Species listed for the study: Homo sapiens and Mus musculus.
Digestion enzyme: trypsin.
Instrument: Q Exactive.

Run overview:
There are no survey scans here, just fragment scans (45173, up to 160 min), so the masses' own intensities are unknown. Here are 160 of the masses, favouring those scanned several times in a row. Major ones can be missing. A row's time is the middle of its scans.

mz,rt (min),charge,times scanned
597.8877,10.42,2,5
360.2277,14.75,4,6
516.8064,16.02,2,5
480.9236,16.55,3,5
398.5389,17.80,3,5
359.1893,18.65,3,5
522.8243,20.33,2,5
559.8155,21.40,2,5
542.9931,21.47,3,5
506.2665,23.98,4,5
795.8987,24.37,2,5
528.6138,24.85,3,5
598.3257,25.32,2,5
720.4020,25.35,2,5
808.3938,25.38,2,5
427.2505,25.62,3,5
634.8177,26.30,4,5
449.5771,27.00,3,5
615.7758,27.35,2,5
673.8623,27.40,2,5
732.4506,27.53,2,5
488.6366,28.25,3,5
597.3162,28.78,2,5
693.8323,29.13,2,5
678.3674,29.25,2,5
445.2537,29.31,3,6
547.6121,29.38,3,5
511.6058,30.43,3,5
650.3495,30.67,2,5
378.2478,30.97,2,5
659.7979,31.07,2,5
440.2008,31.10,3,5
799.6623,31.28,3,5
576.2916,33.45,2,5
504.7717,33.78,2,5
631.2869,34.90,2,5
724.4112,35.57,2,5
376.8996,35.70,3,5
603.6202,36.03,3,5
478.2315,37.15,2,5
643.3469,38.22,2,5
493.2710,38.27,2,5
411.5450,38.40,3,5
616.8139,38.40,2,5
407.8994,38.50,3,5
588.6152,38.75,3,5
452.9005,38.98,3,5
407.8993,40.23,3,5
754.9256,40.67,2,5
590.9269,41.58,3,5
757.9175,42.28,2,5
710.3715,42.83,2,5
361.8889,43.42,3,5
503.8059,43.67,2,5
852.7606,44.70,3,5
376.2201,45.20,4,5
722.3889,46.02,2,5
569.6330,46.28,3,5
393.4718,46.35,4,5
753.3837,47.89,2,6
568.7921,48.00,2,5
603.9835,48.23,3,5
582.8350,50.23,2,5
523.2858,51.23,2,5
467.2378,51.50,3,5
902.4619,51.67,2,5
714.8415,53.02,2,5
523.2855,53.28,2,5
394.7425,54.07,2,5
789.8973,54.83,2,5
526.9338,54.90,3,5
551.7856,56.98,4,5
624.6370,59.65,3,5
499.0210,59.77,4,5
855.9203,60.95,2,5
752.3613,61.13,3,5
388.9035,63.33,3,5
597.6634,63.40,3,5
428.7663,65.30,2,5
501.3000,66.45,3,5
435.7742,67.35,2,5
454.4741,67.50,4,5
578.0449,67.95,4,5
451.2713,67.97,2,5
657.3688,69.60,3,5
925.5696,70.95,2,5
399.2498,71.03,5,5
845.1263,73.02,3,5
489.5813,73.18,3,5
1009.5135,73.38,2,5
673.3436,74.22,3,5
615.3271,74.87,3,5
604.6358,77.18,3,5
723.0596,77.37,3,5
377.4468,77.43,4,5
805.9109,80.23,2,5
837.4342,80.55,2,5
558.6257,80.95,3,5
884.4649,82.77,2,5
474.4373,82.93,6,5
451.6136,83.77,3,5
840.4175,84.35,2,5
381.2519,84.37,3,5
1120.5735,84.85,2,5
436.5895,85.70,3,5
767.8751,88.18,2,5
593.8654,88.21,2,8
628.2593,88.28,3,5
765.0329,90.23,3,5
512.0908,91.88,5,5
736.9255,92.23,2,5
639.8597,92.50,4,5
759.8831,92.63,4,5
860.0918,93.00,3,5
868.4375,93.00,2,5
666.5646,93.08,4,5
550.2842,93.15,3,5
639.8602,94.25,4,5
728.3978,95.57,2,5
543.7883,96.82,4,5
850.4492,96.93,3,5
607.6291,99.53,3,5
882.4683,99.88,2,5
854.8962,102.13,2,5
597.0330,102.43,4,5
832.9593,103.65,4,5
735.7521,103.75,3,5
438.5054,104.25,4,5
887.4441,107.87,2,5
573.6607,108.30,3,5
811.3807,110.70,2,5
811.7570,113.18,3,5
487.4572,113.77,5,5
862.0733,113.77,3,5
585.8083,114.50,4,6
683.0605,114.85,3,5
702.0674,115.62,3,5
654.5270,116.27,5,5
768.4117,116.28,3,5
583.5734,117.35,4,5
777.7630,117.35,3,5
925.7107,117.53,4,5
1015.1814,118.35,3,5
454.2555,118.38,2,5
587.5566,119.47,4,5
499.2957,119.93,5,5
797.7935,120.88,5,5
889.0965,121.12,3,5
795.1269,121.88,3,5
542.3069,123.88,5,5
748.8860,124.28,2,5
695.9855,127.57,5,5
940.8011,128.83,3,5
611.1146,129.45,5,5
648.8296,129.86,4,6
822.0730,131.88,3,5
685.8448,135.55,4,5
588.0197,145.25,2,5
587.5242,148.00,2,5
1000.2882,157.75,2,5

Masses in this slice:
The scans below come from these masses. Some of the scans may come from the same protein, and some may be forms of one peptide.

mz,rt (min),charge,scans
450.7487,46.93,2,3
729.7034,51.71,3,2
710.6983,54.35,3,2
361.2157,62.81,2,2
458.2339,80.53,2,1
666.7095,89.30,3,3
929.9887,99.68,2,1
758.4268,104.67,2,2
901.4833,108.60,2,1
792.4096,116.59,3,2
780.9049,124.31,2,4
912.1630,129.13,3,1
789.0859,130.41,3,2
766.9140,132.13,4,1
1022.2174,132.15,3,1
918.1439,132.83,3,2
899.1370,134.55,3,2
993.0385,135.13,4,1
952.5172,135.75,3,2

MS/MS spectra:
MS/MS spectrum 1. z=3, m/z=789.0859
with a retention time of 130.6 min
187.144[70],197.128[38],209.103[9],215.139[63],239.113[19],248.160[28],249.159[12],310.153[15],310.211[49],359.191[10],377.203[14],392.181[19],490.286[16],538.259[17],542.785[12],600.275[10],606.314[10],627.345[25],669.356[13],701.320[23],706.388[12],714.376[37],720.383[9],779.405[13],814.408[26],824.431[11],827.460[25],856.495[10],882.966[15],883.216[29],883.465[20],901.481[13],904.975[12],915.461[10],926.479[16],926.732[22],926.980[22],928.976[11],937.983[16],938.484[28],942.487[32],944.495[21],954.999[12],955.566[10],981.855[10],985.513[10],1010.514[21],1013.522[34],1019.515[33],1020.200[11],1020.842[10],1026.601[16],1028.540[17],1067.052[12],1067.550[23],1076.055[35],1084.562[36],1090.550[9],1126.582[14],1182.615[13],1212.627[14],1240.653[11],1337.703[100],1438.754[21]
Top candidate: LTLYDIAHTPGVAADLSHIETK
Assignment confidence: 99%
Assigned peaks: 1337.703 y13+ | 187.144 a2+ | 215.139 b2+ | 310.211 b3-H2O+ | 197.128 b2-H2O+ | 714.376 y6+ | 1084.562 y10+ | 1076.055 y20++ | 1013.522 y9+ | 1019.515 y19++ | 942.487 y8+ | 938.484 b18++ | 248.160 y2+ | 827.460 y7+ | 627.345 y5+ | 1067.550 y20-H2O++ 13C | 1438.754 y14+ | 392.181 LYD internal | 239.113 HT internal | 1028.540 b9+ | 937.983 y18++ | 490.286 y4+ | 310.153 AHT internal | 377.203 y3+ | 1126.582 y21++ | 779.405 y15-H2O++ | 669.356 y13++ | 1182.615 b11+ | 1067.052 y20-H2O++ | 542.785 y10++ | 928.976 y18-H2O++ | 1240.653 y12+ | 359.191 y3-H2O+ | 606.314 b5+ | 209.103 AH internal

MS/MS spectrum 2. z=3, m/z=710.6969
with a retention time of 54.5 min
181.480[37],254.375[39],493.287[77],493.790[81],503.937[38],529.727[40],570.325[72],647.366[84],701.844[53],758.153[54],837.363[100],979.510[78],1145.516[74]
Top candidate: ATCAPQHGAPGPGPADASKVVAK
Assignment confidence: 60%
Assigned peaks: 837.363 b9+ | 647.366 y14++ | 493.790 y10++ 13C | 979.510 y21++ | 493.287 y10++ | 1145.516 b13+ | 570.325 y12++

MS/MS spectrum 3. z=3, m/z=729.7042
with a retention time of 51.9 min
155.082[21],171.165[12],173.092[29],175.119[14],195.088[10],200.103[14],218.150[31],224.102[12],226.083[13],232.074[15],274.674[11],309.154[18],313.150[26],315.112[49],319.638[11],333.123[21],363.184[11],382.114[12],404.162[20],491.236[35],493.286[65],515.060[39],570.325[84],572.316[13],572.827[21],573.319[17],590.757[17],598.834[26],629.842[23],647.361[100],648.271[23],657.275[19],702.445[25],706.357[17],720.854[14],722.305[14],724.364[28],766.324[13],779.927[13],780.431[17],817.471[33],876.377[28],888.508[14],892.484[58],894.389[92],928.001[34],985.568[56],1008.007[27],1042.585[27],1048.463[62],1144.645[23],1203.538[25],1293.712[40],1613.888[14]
Top candidate: ATC[+57.0215]APQHGAPGPGPADASKVVAK
Assignment confidence: 99%
Assigned peaks: 647.361 y14++ | 894.389 b9+ | 570.325 y12++ | 493.286 y10++ | 1048.463 b11+ | 892.484 y19++ | 985.568 y10+ | 315.112 b3-H2O+ | 1293.712 y14+ | 491.236 PQHGA internal | 928.001 y20++ | 817.471 y8+ | 218.150 y2+ | 173.092 b2+ | 876.377 b9-H2O+ | 1008.007 y21++ | 1042.585 y11+ | 598.834 y13++ | 702.445 y7+ | 155.082 b2-H2O+ | 333.123 b3+ | 404.162 b4+ | 309.154 PGPG internal | 780.431 y17++ 13C | 232.074 C[+57.0215]A internal | 888.508 y9+ | 766.324 b7+ | 779.927 y17++ | 195.088 HG internal

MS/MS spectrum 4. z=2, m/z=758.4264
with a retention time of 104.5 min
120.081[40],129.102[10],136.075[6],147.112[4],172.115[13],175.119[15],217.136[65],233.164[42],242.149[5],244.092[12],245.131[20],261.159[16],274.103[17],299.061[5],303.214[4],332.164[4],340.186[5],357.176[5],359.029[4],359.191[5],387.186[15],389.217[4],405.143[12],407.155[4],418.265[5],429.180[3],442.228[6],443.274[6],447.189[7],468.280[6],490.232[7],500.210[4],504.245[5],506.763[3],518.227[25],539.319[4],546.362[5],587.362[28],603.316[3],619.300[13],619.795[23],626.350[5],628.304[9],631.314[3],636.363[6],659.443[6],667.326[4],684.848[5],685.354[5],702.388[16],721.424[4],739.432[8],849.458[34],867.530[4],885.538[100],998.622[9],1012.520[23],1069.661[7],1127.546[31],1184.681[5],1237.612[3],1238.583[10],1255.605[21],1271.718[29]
Top candidate: MISDAIPELKASIK
Assignment confidence: 99%
Assigned peaks: 885.538 y8+ | 217.136 a2+ | 1271.718 y12+ | 518.227 b5+ | 245.131 b2+ | 274.103 SDA internal | 387.186 ISDA internal | 129.102 y1-H2O+ | 998.622 y9+ | 490.232 a5+ | 1069.661 y10+ | 447.189 b4+ | 443.274 y8++ | 636.363 y12++ | 659.443 y6+ | 468.280 PELK internal | 1184.681 y11+ | 418.265 y4+ | 340.186 IPE internal | 546.362 y5+ | 626.350 PELKAS internal | 867.530 y8-H2O+ | 539.319 PELKA internal | 332.164 b3+ | 147.112 y1+ | 631.314 b6+ | 603.316 a6+ | 429.180 b4-H2O+
Likely co-fragmented peptide: FLQDYFDGNLKR (2+, m/z 758.38): 175.119 y1+ | 261.159 b2+ | 303.214 y2+ | 389.217 b3+ | 504.245 b4+ | 587.362 y5+ | 702.388 y6+ | 849.458 y7+ | 1012.520 y8+ | 1127.546 y9+ | 1255.605 y10+

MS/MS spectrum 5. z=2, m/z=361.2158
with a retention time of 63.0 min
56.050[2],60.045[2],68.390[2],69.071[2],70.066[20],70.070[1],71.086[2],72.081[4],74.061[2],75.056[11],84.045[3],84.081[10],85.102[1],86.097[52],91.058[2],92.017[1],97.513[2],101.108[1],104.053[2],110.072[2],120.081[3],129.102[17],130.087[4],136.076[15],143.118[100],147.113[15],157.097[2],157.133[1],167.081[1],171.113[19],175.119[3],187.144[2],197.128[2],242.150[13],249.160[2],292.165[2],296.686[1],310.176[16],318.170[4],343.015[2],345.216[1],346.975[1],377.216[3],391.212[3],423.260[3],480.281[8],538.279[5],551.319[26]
Top candidate: GIAGLYK
Assignment confidence: 99%
Assigned peaks: 143.118 a2+ | 86.097 immonium L/I | 551.319 y5+ | 171.113 b2+ | 129.102 y1-H2O+ | 310.176 y2+ | 136.076 immonium Y | 147.113 y1+ | 242.150 b3+ | 84.081 immonium K-NH3 | 480.281 y4+ | 130.087 y1-NH3+ | 423.260 y3+ | 292.165 y2-H2O+ | 101.108 immonium K

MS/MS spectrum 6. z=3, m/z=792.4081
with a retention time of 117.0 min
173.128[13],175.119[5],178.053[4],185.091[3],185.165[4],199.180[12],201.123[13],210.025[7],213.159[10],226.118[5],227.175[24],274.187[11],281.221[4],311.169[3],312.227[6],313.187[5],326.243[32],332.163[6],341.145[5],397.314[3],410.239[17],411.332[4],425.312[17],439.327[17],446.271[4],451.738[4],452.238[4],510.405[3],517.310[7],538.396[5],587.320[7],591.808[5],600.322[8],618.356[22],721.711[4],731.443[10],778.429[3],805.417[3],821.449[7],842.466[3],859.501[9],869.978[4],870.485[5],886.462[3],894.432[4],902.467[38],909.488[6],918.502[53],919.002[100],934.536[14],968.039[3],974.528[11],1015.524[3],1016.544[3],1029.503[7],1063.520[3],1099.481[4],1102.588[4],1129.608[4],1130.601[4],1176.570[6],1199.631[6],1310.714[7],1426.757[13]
Top candidate: ISQC[+57.0215]TPKVDFPQDQLTALTGR
Assignment confidence: 99%
Assigned peaks: 618.356 y6+ | 173.128 a2+ | 201.123 b2+ | 974.528 y9+ | 731.443 y7+ | 859.501 y8+ | 600.322 y11++ | 517.310 y5+ | 587.320 PKVDF internal | 1029.503 b9+ | 1199.631 y11+ | 1176.570 b10+ | 341.145 PQD internal | 175.119 y1+ | 591.808 y11-NH3++ | 1102.588 y10+ | 446.271 y4+ | 311.169 b3-H2O+ | 842.466 y8-NH3+

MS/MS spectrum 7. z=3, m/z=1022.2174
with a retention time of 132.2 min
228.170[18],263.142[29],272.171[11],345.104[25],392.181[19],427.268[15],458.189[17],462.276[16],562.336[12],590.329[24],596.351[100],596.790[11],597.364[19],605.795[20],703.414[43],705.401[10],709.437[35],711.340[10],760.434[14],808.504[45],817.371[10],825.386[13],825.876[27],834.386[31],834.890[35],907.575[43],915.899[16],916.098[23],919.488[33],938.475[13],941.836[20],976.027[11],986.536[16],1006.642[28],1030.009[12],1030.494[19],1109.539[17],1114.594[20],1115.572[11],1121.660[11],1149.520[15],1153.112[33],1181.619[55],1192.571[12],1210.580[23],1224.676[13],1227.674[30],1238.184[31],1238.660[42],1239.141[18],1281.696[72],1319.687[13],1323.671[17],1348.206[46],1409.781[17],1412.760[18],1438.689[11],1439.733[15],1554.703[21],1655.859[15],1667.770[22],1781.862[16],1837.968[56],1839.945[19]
Top candidate: AAVKGYLGPEQLPDCLKGCDVVVIPAGVPR
Assignment confidence: 99%
Assigned peaks: 596.351 y6+ | 1281.696 y13+ | 1837.968 y18+ | 1181.619 y23++ | 1348.206 y26++ | 808.504 y8+ | 703.414 b7+ | 907.575 y9+ | 709.437 y7+ | 1153.112 y22++ | 919.488 y18++ | 1227.674 b12+ | 1006.642 y10+ | 590.329 b6+ | 941.836 y27+++ | 1114.594 b11+ | 228.170 VK internal | 1409.781 y14+ | 986.536 b10+ | 427.268 b5+ | 1655.859 b16+ | 760.434 b8+ | 1224.676 y12+ | 1319.687 y25++ | 562.336 a6+ | 1030.009 b20++ | 976.027 y19++ | 1121.660 y11+ | 272.171 y2+ | 705.401 y14++

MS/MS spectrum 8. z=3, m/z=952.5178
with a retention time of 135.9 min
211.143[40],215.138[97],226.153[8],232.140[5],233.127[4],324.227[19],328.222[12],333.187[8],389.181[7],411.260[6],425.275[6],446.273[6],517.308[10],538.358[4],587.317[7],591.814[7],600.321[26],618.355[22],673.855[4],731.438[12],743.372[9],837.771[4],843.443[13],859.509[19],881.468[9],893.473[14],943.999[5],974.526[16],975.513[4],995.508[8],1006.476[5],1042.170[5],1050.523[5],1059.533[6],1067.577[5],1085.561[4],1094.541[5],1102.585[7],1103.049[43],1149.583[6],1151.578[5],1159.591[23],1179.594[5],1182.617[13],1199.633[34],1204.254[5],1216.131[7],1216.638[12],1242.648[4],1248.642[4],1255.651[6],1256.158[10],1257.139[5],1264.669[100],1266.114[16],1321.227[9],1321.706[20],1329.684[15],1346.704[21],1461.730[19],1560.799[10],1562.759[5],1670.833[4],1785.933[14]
Relative to scan 6, this peptide measures about 480.33 Da heavier. The peaks in common include scan 6's y4+, y5+, y6+, y7+, y9+, y10+, y11+ and y11++.
Top candidate: TIIPLISQCTPKVDFPQDQLTALTGR
Assignment confidence: 99%
Assigned peaks: 1264.669 y23++ | 215.138 b2+ | 1103.049 y20++ | 211.143 IP internal | 1199.633 y11+ | 600.321 y11++ | 1159.591 y21++ | 618.355 y6+ | 1346.704 y12+ | 324.227 IIP internal | 1461.730 y13+ | 974.526 y9+ | 1329.684 y12-NH3+ | 1785.933 y16+ | 893.473 y16++ | 1182.617 y11-NH3+ | 843.443 y23+++ | 328.222 b3+ | 731.438 y7+ | 1216.638 y22++ 13C | 517.308 y5+ | 1256.158 y23-H2O++ 13C | 1560.799 y14+ | 226.153 PK internal | 995.508 y18++ | 333.187 y3+ | 587.317 PKVDF internal | 1216.131 y22++ | 1102.585 y10+ | 446.273 y4+ | 1059.533 y19++ | 411.260 PLIS internal | 1255.651 y23-H2O++ | 425.275 b4+ | 1094.541 y20-NH3++ | 943.999 y17++ | 1050.523 y19-H2O++ | 232.140 y2+ | 673.855 y12++ | 538.358 b5+ | 1085.561 y10-NH3+

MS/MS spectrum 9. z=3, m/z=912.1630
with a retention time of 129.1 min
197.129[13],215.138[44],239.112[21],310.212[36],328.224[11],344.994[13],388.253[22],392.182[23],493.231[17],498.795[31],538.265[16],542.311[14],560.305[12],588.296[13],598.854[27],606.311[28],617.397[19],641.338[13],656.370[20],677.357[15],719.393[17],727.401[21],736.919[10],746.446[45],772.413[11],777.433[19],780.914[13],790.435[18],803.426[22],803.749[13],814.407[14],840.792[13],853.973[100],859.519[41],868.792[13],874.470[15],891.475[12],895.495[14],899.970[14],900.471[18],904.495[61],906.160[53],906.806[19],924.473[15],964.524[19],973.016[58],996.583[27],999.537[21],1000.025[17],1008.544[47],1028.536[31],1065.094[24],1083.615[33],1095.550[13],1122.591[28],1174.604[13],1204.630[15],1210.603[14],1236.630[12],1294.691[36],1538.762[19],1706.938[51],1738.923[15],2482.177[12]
Compared with scan 1, the neutral mass is about 369.23 Da heavier. Recurring here: that scan's b2+, b5+ and b9+. Shifted by that mass: that scan's y2+ to 617.397 (y6+ here), y3+ to 746.446 (y7+ here), y4+ to 859.519 (y8+ here), y5+ to 996.583 (y9+ here), y6+ to 1083.615 (y10+ here).
Top candidate: LTLYDIAHTPGVAADLSHIETKAAVK
Assignment confidence: 99%
Assigned peaks: 853.973 y17++ | 904.495 y18++ | 973.016 y19++ | 906.160 prec-H2O+++ | 1706.938 y17+ | 1008.544 y20++ | 746.446 y7+ | 215.138 b2+ | 859.519 y8+ | 310.212 b3-H2O+ | 1294.691 b25++ | 1083.615 y10+ | 498.795 y9++ | 1028.536 b9+ | 606.311 b5+ | 1122.591 y22++ | 996.583 y9+ | 598.854 y11++ | 1065.094 y21++ | 392.182 LYD internal | 388.253 y4+ | 727.401 y14++ | 239.112 HT internal | 999.537 y20-H2O++ | 656.370 y12++ | 964.524 y19-NH3++ | 1538.762 b15+ | 617.397 y6+ | 790.435 b7+ | 719.393 b6+ | 493.231 TLYD internal | 1000.025 y20-NH3++ | 874.470 y25+++ | 1738.923 b17+ | 542.311 y10++ | 895.495 y18-H2O++ | 588.296 b5-H2O+ | 641.338 b12++ | 197.129 b2-H2O+ | 1236.630 b24-NH3++ | 772.413 b7-H2O+ | 328.224 b3+

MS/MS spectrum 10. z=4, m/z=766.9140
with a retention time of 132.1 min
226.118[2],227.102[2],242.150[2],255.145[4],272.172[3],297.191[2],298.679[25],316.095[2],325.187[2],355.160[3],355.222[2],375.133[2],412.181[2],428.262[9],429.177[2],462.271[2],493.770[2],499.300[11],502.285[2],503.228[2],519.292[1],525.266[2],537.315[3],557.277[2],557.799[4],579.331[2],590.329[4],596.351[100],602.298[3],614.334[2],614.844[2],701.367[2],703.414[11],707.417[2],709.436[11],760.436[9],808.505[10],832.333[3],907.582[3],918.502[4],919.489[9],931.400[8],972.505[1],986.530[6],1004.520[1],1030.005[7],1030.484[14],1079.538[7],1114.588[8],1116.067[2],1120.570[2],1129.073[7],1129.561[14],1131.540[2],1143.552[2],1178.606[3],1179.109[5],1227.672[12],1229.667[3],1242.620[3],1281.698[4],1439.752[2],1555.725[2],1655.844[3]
Same neutral mass as scan 7, at another charge and at about the same time. The peaks in common include that scan's b16+, b20++, y2+, y6+, y7+, y8+, y13+ and y18++.
Top candidate: AAVKGYLGPEQLPDCLKGCDVVVIPAGVPR
Assignment confidence: 99%
Assigned peaks: 596.351 y6+ | 298.679 y6++ | 1227.672 b12+ | 709.436 y7+ | 703.414 b7+ | 499.300 y5+ | 808.505 y8+ | 428.262 y4+ | 919.489 y18++ | 760.436 b8+ | 1114.588 b11+ | 1030.005 b20++ | 1079.538 b21++ | 1129.073 b22++ | 986.530 b10+ | 1179.109 b23++ 13C | 255.145 y2-NH3+ | 590.329 b6+ | 1281.698 y13+ | 557.799 b11++ | 355.160 PEQ internal | 1655.844 b16+ | 272.172 y2+ | 1178.606 b23++ | 355.222 y7++ | 325.187 PAGV internal | 429.177 LPDC internal | 412.181 GPEQ internal | 242.150 b3+ | 316.095 PDC internal | 227.102 PE internal | 226.118 PAG internal | 375.133 GCDV internal | 579.331 y6-NH3+ | 462.271 KGYL internal | 557.277 PDCLK internal | 493.770 b10++ | 1439.752 b14+

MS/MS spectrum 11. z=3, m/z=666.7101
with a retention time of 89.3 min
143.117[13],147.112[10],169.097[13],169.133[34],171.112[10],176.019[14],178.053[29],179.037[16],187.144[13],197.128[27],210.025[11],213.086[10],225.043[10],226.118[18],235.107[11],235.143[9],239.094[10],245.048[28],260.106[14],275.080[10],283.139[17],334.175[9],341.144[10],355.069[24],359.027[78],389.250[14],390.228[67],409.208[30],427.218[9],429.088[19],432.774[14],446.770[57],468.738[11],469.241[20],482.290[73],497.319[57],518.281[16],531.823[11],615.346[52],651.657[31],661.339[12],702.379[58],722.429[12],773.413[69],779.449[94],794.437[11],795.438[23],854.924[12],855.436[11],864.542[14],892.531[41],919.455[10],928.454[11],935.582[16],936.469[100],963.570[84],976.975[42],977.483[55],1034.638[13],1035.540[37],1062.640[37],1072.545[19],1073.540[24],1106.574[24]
Top candidate: NRLLPQGLAVYASPENKK
Assignment confidence: 99%
Assigned peaks: 936.469 y8+ | 779.449 b7+ | 963.570 b9+ | 482.290 b9++ | 773.413 y7+ | 390.228 b7++ | 702.379 y6+ | 446.770 b8++ | 497.319 b4+ | 615.346 y5+ | 892.531 b8+ | 1035.540 y9+ | 1062.640 b10+ | 1106.574 y10+ | 469.241 PENK internal | 226.118 PQ internal | 283.139 PQG internal | 935.582 a9+ | 518.281 y9++ | 389.250 y3+ | 864.542 a8+ | 143.117 GL-CO internal | 1034.638 a10+ | 722.429 b6+ | 235.107 YA internal | 468.738 y8++ | 531.823 b10++ | 341.144 PEN internal | 147.112 y1+ | 171.112 GL internal | 919.455 y8-NH3+ | 334.175 AVY internal

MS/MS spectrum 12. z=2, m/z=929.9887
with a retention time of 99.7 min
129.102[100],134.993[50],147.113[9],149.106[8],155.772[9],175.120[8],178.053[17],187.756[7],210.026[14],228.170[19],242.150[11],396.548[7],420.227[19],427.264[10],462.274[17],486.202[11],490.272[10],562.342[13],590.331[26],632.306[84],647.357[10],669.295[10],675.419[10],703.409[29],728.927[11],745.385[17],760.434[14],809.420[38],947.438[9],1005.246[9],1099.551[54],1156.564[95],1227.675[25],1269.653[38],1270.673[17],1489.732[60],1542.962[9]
Against scan 10, this peptide measures about 1205.66 Da lighter. Recurring here: scan 10's b3+, b6+, b7+, b8+ and b12+.
Top candidate: AAVKGYLGPEQLPDC[+57.0215]LK
Assignment confidence: 99%
Assigned peaks: 129.102 y1-H2O+ | 1156.564 y10+ | 632.306 y5+ | 1489.732 y13+ | 1099.551 y9+ | 1269.653 y11+ | 809.420 y14++ | 703.409 b7+ | 590.331 b6+ | 1227.675 b12+ | 228.170 VK internal | 420.227 y3+ | 745.385 y6+ | 462.274 KGYL internal | 760.434 b8+ | 486.202 LPDC[+57.0215] internal | 242.150 b3+ | 675.419 a7+ | 427.264 b5+ | 147.113 y1+

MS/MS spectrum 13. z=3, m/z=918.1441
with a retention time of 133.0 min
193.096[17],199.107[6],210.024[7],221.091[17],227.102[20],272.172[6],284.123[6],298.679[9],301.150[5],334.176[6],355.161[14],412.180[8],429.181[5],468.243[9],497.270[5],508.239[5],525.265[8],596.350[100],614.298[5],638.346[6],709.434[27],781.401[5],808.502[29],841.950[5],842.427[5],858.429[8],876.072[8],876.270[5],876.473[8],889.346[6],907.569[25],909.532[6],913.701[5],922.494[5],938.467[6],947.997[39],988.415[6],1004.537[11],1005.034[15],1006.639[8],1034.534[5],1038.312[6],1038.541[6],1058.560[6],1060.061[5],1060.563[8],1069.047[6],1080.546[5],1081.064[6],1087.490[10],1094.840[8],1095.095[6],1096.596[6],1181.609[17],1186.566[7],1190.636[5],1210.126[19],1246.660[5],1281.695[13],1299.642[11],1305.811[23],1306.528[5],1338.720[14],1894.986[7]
Compared with scan 10, the neutral mass is about 312.22 Da lighter. The peaks in common include that scan's y2+, y6+, y6++, y7+ and y8+.
Top candidate: YLGPEQLPDC[+57.0215]LKGC[+57.0215]DVVVIPAGVPR
Assignment confidence: 90%
Assigned peaks: 596.350 y6+ | 808.502 y8+ | 709.434 y7+ | 907.569 y9+ | 1210.126 y22++ | 1338.720 y13+ | 355.161 PEQ internal | 1281.695 y12+ | 298.679 y6++ | 468.243 PEQL internal | 1006.639 y10+ | 412.180 GPEQ internal | 334.176 b3+ | 284.123 GPE internal | 272.172 y2+ | 614.298 PDC[+57.0215]LK internal

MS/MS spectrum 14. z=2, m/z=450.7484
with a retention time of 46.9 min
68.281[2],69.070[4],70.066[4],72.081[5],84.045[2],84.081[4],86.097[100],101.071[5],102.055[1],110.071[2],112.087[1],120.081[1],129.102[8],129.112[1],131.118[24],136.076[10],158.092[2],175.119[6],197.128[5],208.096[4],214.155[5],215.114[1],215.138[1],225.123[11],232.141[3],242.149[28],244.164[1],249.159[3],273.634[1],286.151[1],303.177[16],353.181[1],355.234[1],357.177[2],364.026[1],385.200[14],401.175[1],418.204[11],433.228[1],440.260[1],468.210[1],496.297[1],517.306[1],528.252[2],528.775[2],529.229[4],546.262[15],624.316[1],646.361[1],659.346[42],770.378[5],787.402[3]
Top candidate: IQLQDAGR
Assignment confidence: 99%
Assigned peaks: 86.097 immonium L/I | 659.346 y6+ | 242.149 b2+ | 303.177 y3+ | 546.262 y5+ | 385.200 y7-H2O++ | 225.123 b2-NH3+ | 418.204 y4+ | 175.119 y1+ | 770.378 y7-NH3+ | 101.071 immonium Q | 214.155 a2+ | 232.141 y2+ | 787.402 y7+ | 84.045 immonium Q-NH3 | 158.092 y1-NH3+ | 357.177 LQD internal | 528.252 y5-H2O+ | 401.175 y4-NH3+ | 215.114 y2-NH3+ | 112.087 immonium R-NH3 | 355.234 b3+ | 286.151 y3-NH3+ | 129.112 immonium R | 273.634 y5++

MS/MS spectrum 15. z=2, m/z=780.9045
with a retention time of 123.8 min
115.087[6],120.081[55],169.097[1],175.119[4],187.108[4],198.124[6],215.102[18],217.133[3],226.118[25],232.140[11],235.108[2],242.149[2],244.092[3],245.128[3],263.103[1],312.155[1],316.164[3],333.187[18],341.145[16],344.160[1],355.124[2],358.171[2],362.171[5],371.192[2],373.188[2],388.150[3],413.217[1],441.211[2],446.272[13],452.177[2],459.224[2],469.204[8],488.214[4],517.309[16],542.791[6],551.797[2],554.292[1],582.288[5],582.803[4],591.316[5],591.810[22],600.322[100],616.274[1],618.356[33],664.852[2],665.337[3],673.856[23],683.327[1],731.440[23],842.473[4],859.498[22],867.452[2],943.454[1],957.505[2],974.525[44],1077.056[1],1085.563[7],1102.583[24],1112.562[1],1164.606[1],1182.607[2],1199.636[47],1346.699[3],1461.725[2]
Against scan 6, the neutral mass is about 814.41 Da lighter. Shared peaks include that scan's y5+, y6+, y7+, y8+, y9+, y10+, y11+ and y11++. Moved by the same mass: scan 6's b9+ to 215.102 (b2+ here), b10+ to 362.171 (b3+ here).
Top candidate: VDFPQDQLTALTGR
Assignment confidence: 98%
Assigned peaks: 600.322 y11++ | 120.081 immonium F | 1199.636 y11+ | 974.525 y9+ | 618.356 y6+ | 226.118 PQ internal | 1102.583 y10+ | 673.856 y12++ | 731.440 y7+ | 859.498 y8+ | 591.810 y11-NH3++ | 215.102 b2+ | 333.187 y3+ | 341.145 PQD internal | 517.309 y5+ | 446.272 y4+ | 232.140 y2+ | 469.204 PQDQ internal | 1085.563 y10-NH3+ | 542.791 y10-H2O++ | 198.124 PQ-CO internal | 582.288 PQDQL internal | 591.316 y11-H2O++ | 362.171 b3+ | 187.108 a2+ | 842.473 y8-NH3+ | 175.119 y1+ | 488.214 DFPQ internal | 316.164 y3-NH3+ | 217.133 FP-CO internal | 665.337 y12-NH3++ | 1346.699 y12+ | 245.128 FP internal | 244.092 QD internal | 1182.607 y11-NH3+ | 242.149 QL internal | 373.188 FPQ internal | 957.505 y9-NH3+ | 459.224 b4+ | 551.797 y10++ | 1461.725 y13+ | 664.852 y12-H2O++ | 235.108 DF-CO internal | 441.211 b4-H2O+ | 344.160 b3-H2O+ | 263.103 DF internal | 943.454 b8+

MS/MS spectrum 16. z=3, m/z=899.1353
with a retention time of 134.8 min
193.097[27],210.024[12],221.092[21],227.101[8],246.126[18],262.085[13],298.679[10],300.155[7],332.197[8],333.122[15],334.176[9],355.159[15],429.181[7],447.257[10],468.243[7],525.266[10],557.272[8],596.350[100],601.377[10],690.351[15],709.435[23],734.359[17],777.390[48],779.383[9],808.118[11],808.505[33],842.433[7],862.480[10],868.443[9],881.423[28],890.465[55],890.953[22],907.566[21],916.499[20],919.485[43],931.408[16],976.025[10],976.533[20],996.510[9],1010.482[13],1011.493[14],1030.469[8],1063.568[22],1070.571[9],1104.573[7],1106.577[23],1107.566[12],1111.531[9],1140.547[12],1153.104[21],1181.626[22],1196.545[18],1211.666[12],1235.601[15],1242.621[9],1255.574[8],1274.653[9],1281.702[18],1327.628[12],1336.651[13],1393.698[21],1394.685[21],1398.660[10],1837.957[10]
Compared with scan 13, the neutral mass is about 57.03 Da lighter. The peaks in common include scan 13's y6+, y6++, y7+, y8+ and y9+. Moved by the same mass, divided by the ion's charge: that scan's y13+ to 1281.702, y22++ to 1181.626 (y23++ here).
Top candidate: GYLGPEQLPDCLKGCDVVVIPAGVPR
Assignment confidence: 90%
Assigned peaks: 596.350 y6+ | 919.485 y18++ | 808.505 y8+ | 193.097 a2+ | 709.435 y7+ | 1181.626 y23++ | 907.566 y9+ | 221.092 b2+ | 1153.104 y22++ | 976.533 y19++ 13C | 1281.702 y13+ | 355.159 PEQ internal | 298.679 y6++ | 1837.957 y18+ | 976.025 y19++ | 334.176 b3+ | 557.272 PDCLK internal | 1104.573 y21++ | 468.243 PEQL internal | 429.181 LPDC internal

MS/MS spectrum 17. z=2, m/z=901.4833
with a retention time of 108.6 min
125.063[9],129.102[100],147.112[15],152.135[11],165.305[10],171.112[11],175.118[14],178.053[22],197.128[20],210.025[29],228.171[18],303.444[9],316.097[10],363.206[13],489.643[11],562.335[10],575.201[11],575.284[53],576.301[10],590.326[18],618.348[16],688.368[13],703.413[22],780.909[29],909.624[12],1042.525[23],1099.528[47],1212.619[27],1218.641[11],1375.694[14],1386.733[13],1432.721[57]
Against scan 12, the neutral mass is about 57.01 Da lighter. The peaks in common include that scan's b6+, b7+ and y1+. Shifted by that mass: scan 12's y5+ to 575.284, y6+ to 688.368, y9+ to 1042.525, y10+ to 1099.528, y11+ to 1212.619.
Top candidate: AAVKGYLGPEQLPDCLK
Assignment confidence: 99%
Assigned peaks: 129.102 y1-H2O+ | 1432.721 y13+ | 575.284 y5+ | 1099.528 y10+ | 780.909 y14++ | 1212.619 y11+ | 1042.525 y9+ | 703.413 b7+ | 590.326 b6+ | 228.171 VK internal | 147.112 y1+ | 1375.694 y12+ | 688.368 y6+ | 363.206 y3+ | 171.112 AV internal | 562.335 a6+ | 316.097 PDC internal

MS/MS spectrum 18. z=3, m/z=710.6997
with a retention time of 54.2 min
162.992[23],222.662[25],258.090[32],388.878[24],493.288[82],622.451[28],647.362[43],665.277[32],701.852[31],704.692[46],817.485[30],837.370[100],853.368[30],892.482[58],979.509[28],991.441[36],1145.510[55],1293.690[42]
Relative to scan 3, this peptide measures about 57.01 Da lighter. The peaks in common include scan 3's y8+, y10++, y14+, y14++ and y19++. Shifted by that mass, divided by the ion's charge: scan 3's b9+ to 837.370, b11+ to 991.441, y21++ to 979.509.
Top candidate: ATCAPQHGAPGPGPADASKVVAK
Assignment confidence: 90%
Assigned peaks: 837.370 b9+ | 493.288 y10++ | 892.482 y19++ | 1145.510 b13+ | 704.692 prec-H2O+++ | 647.362 y14++ | 1293.690 y14+ | 991.441 b11+ | 258.090 b3-H2O+ | 817.485 y8+ | 979.509 y21++

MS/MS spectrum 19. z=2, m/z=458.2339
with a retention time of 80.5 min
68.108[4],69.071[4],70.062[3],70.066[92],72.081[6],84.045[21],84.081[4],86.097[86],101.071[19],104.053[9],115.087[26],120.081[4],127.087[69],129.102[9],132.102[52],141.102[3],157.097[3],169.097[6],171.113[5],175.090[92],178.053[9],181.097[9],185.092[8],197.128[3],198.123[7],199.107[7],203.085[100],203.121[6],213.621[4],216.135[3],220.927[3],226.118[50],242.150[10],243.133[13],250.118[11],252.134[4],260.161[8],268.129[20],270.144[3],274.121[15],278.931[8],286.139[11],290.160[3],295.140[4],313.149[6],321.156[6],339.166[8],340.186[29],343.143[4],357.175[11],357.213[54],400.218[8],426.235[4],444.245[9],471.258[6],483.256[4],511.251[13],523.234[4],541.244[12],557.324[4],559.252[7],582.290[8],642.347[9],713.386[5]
Top candidate: AMAPTSPQI
Assignment confidence: 99%
Assigned peaks: 203.085 b2+ | 175.090 a2+ | 70.066 immonium P | 86.097 immonium L/I | 357.213 y3+ | 132.102 y1+ | 226.118 PQ internal | 340.186 y3-NH3+ | 84.045 immonium Q-NH3 | 268.129 PTS-H2O internal | 101.071 immonium Q | 274.121 b3+ | 243.133 y2-NH3+ | 511.251 PTSPQ internal | 541.244 b6-H2O+ | 357.175 APTS internal | 286.139 PTS internal | 242.150 y2-H2O+ | 444.245 y4+ | 104.053 immonium M | 642.347 y6+ | 181.097 PT-H2O internal | 260.161 y2+ | 185.092 SP internal | 199.107 PT internal | 198.123 PQ-CO internal | 559.252 b6+ | 313.149 SPQ internal | 169.097 AP internal | 713.386 y7+ | 171.113 PT-CO internal | 252.134 APT-H2O internal | 426.235 y4-H2O+ | 295.140 SPQ-H2O internal | 157.097 SP-CO internal | 141.102 AP-CO internal | 270.144 APT internal

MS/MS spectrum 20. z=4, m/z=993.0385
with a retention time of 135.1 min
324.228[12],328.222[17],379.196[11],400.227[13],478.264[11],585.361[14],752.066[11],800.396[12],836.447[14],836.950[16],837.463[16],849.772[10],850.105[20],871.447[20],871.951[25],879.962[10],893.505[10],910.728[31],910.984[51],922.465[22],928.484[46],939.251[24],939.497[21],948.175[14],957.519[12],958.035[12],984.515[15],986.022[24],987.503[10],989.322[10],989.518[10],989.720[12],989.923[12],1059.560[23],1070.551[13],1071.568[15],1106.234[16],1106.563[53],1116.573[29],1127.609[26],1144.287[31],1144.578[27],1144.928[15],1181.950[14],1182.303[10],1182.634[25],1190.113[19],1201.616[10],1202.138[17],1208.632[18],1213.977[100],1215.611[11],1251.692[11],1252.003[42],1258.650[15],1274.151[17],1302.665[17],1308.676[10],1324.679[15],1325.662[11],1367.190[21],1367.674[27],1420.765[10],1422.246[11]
Top candidate: TIIPLISQC[+57.0215]TPKVDFPQDQLATLTGRIQEAGTEVVK selected as M+2
Assignment confidence: 35%
Runners-up: TIIPLISQC[+57.0215]TPKVDFPQDQLTALTGRIQEAGTEVVK selected as M+2 (confidence 35%)
Different peptides fit this precursor.
Assigned peaks (best match): 1213.977 y33+++ | 1106.563 y30+++ 13C | 910.984 y33++++ 13C | 910.728 y33++++ | 1127.609 b10+ | 328.222 b3+ | 1106.234 y30+++ | 836.950 y16++ | 1258.650 y23++ | 1070.551 y20-NH3++ | 957.519 y18++ | 324.228 IIP internal | 1251.692 y34+++ | 752.066 y21+++ | 893.505 y17++ | 1420.765 y26++

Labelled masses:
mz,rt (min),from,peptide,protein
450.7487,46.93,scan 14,IQLQDAGR,SLC25A22 (or a close relative)
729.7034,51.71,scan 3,ATC[+57.0215]APQHGAPGPGPADASKVVAK,FLNA
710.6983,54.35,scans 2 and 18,ATCAPQHGAPGPGPADASKVVAK,FLNA
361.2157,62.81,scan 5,GIAGLYK,SLC25A22
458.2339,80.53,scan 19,AMAPTSPQI,MRPL9
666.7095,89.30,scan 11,NRLLPQGLAVYASPENKK,MRPL9
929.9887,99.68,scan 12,AAVKGYLGPEQLPDC[+57.0215]LK,MDH2
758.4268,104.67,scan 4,MISDAIPELKASIK,MDH2
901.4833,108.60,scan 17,AAVKGYLGPEQLPDCLK,MDH2
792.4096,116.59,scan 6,ISQC[+57.0215]TPKVDFPQDQLTALTGR,MDH2
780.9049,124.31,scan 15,VDFPQDQLTALTGR,MDH2
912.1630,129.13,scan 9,LTLYDIAHTPGVAADLSHIETKAAVK,MDH2
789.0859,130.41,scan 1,LTLYDIAHTPGVAADLSHIETK,MDH2
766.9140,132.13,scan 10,AAVKGYLGPEQLPDCLKGCDVVVIPAGVPR,MDH2
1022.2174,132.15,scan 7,AAVKGYLGPEQLPDCLKGCDVVVIPAGVPR,MDH2
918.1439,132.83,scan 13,YLGPEQLPDC[+57.0215]LKGC[+57.0215]DVVVIPAGVPR,MDH2
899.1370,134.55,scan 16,GYLGPEQLPDCLKGCDVVVIPAGVPR,MDH2
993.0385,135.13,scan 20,TIIPLISQC[+57.0215]TPKVDFPQDQLATLTGRIQEAGTEVVK selected as M+2 (only a guess),-
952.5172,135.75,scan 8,TIIPLISQCTPKVDFPQDQLTALTGR,MDH2

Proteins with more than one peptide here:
- Scans 1, 4, 6, 7, 8, 9, 10, 12, 13, 15, 16 and 17: 10 peptides of Malate dehydrogenase, mitochondrial (MDH2, P40926). These scans cover residues 53-104, 204-229 and 315-328 of its 338 residues.
- Scans 5 and 14: 2 peptides of Mitochondrial glutamate carrier 1 (SLC25A22, Q9H936). These scans cover residues 129-136 and 182-188 of its 323 residues. 1 of the peptides could also come from a close relative.
- Scans 11 and 19: 2 peptides of Large ribosomal subunit protein bL9m (MRPL9, Q9BYD2). These scans cover residues 121-138 and 259-267 of its 267 residues.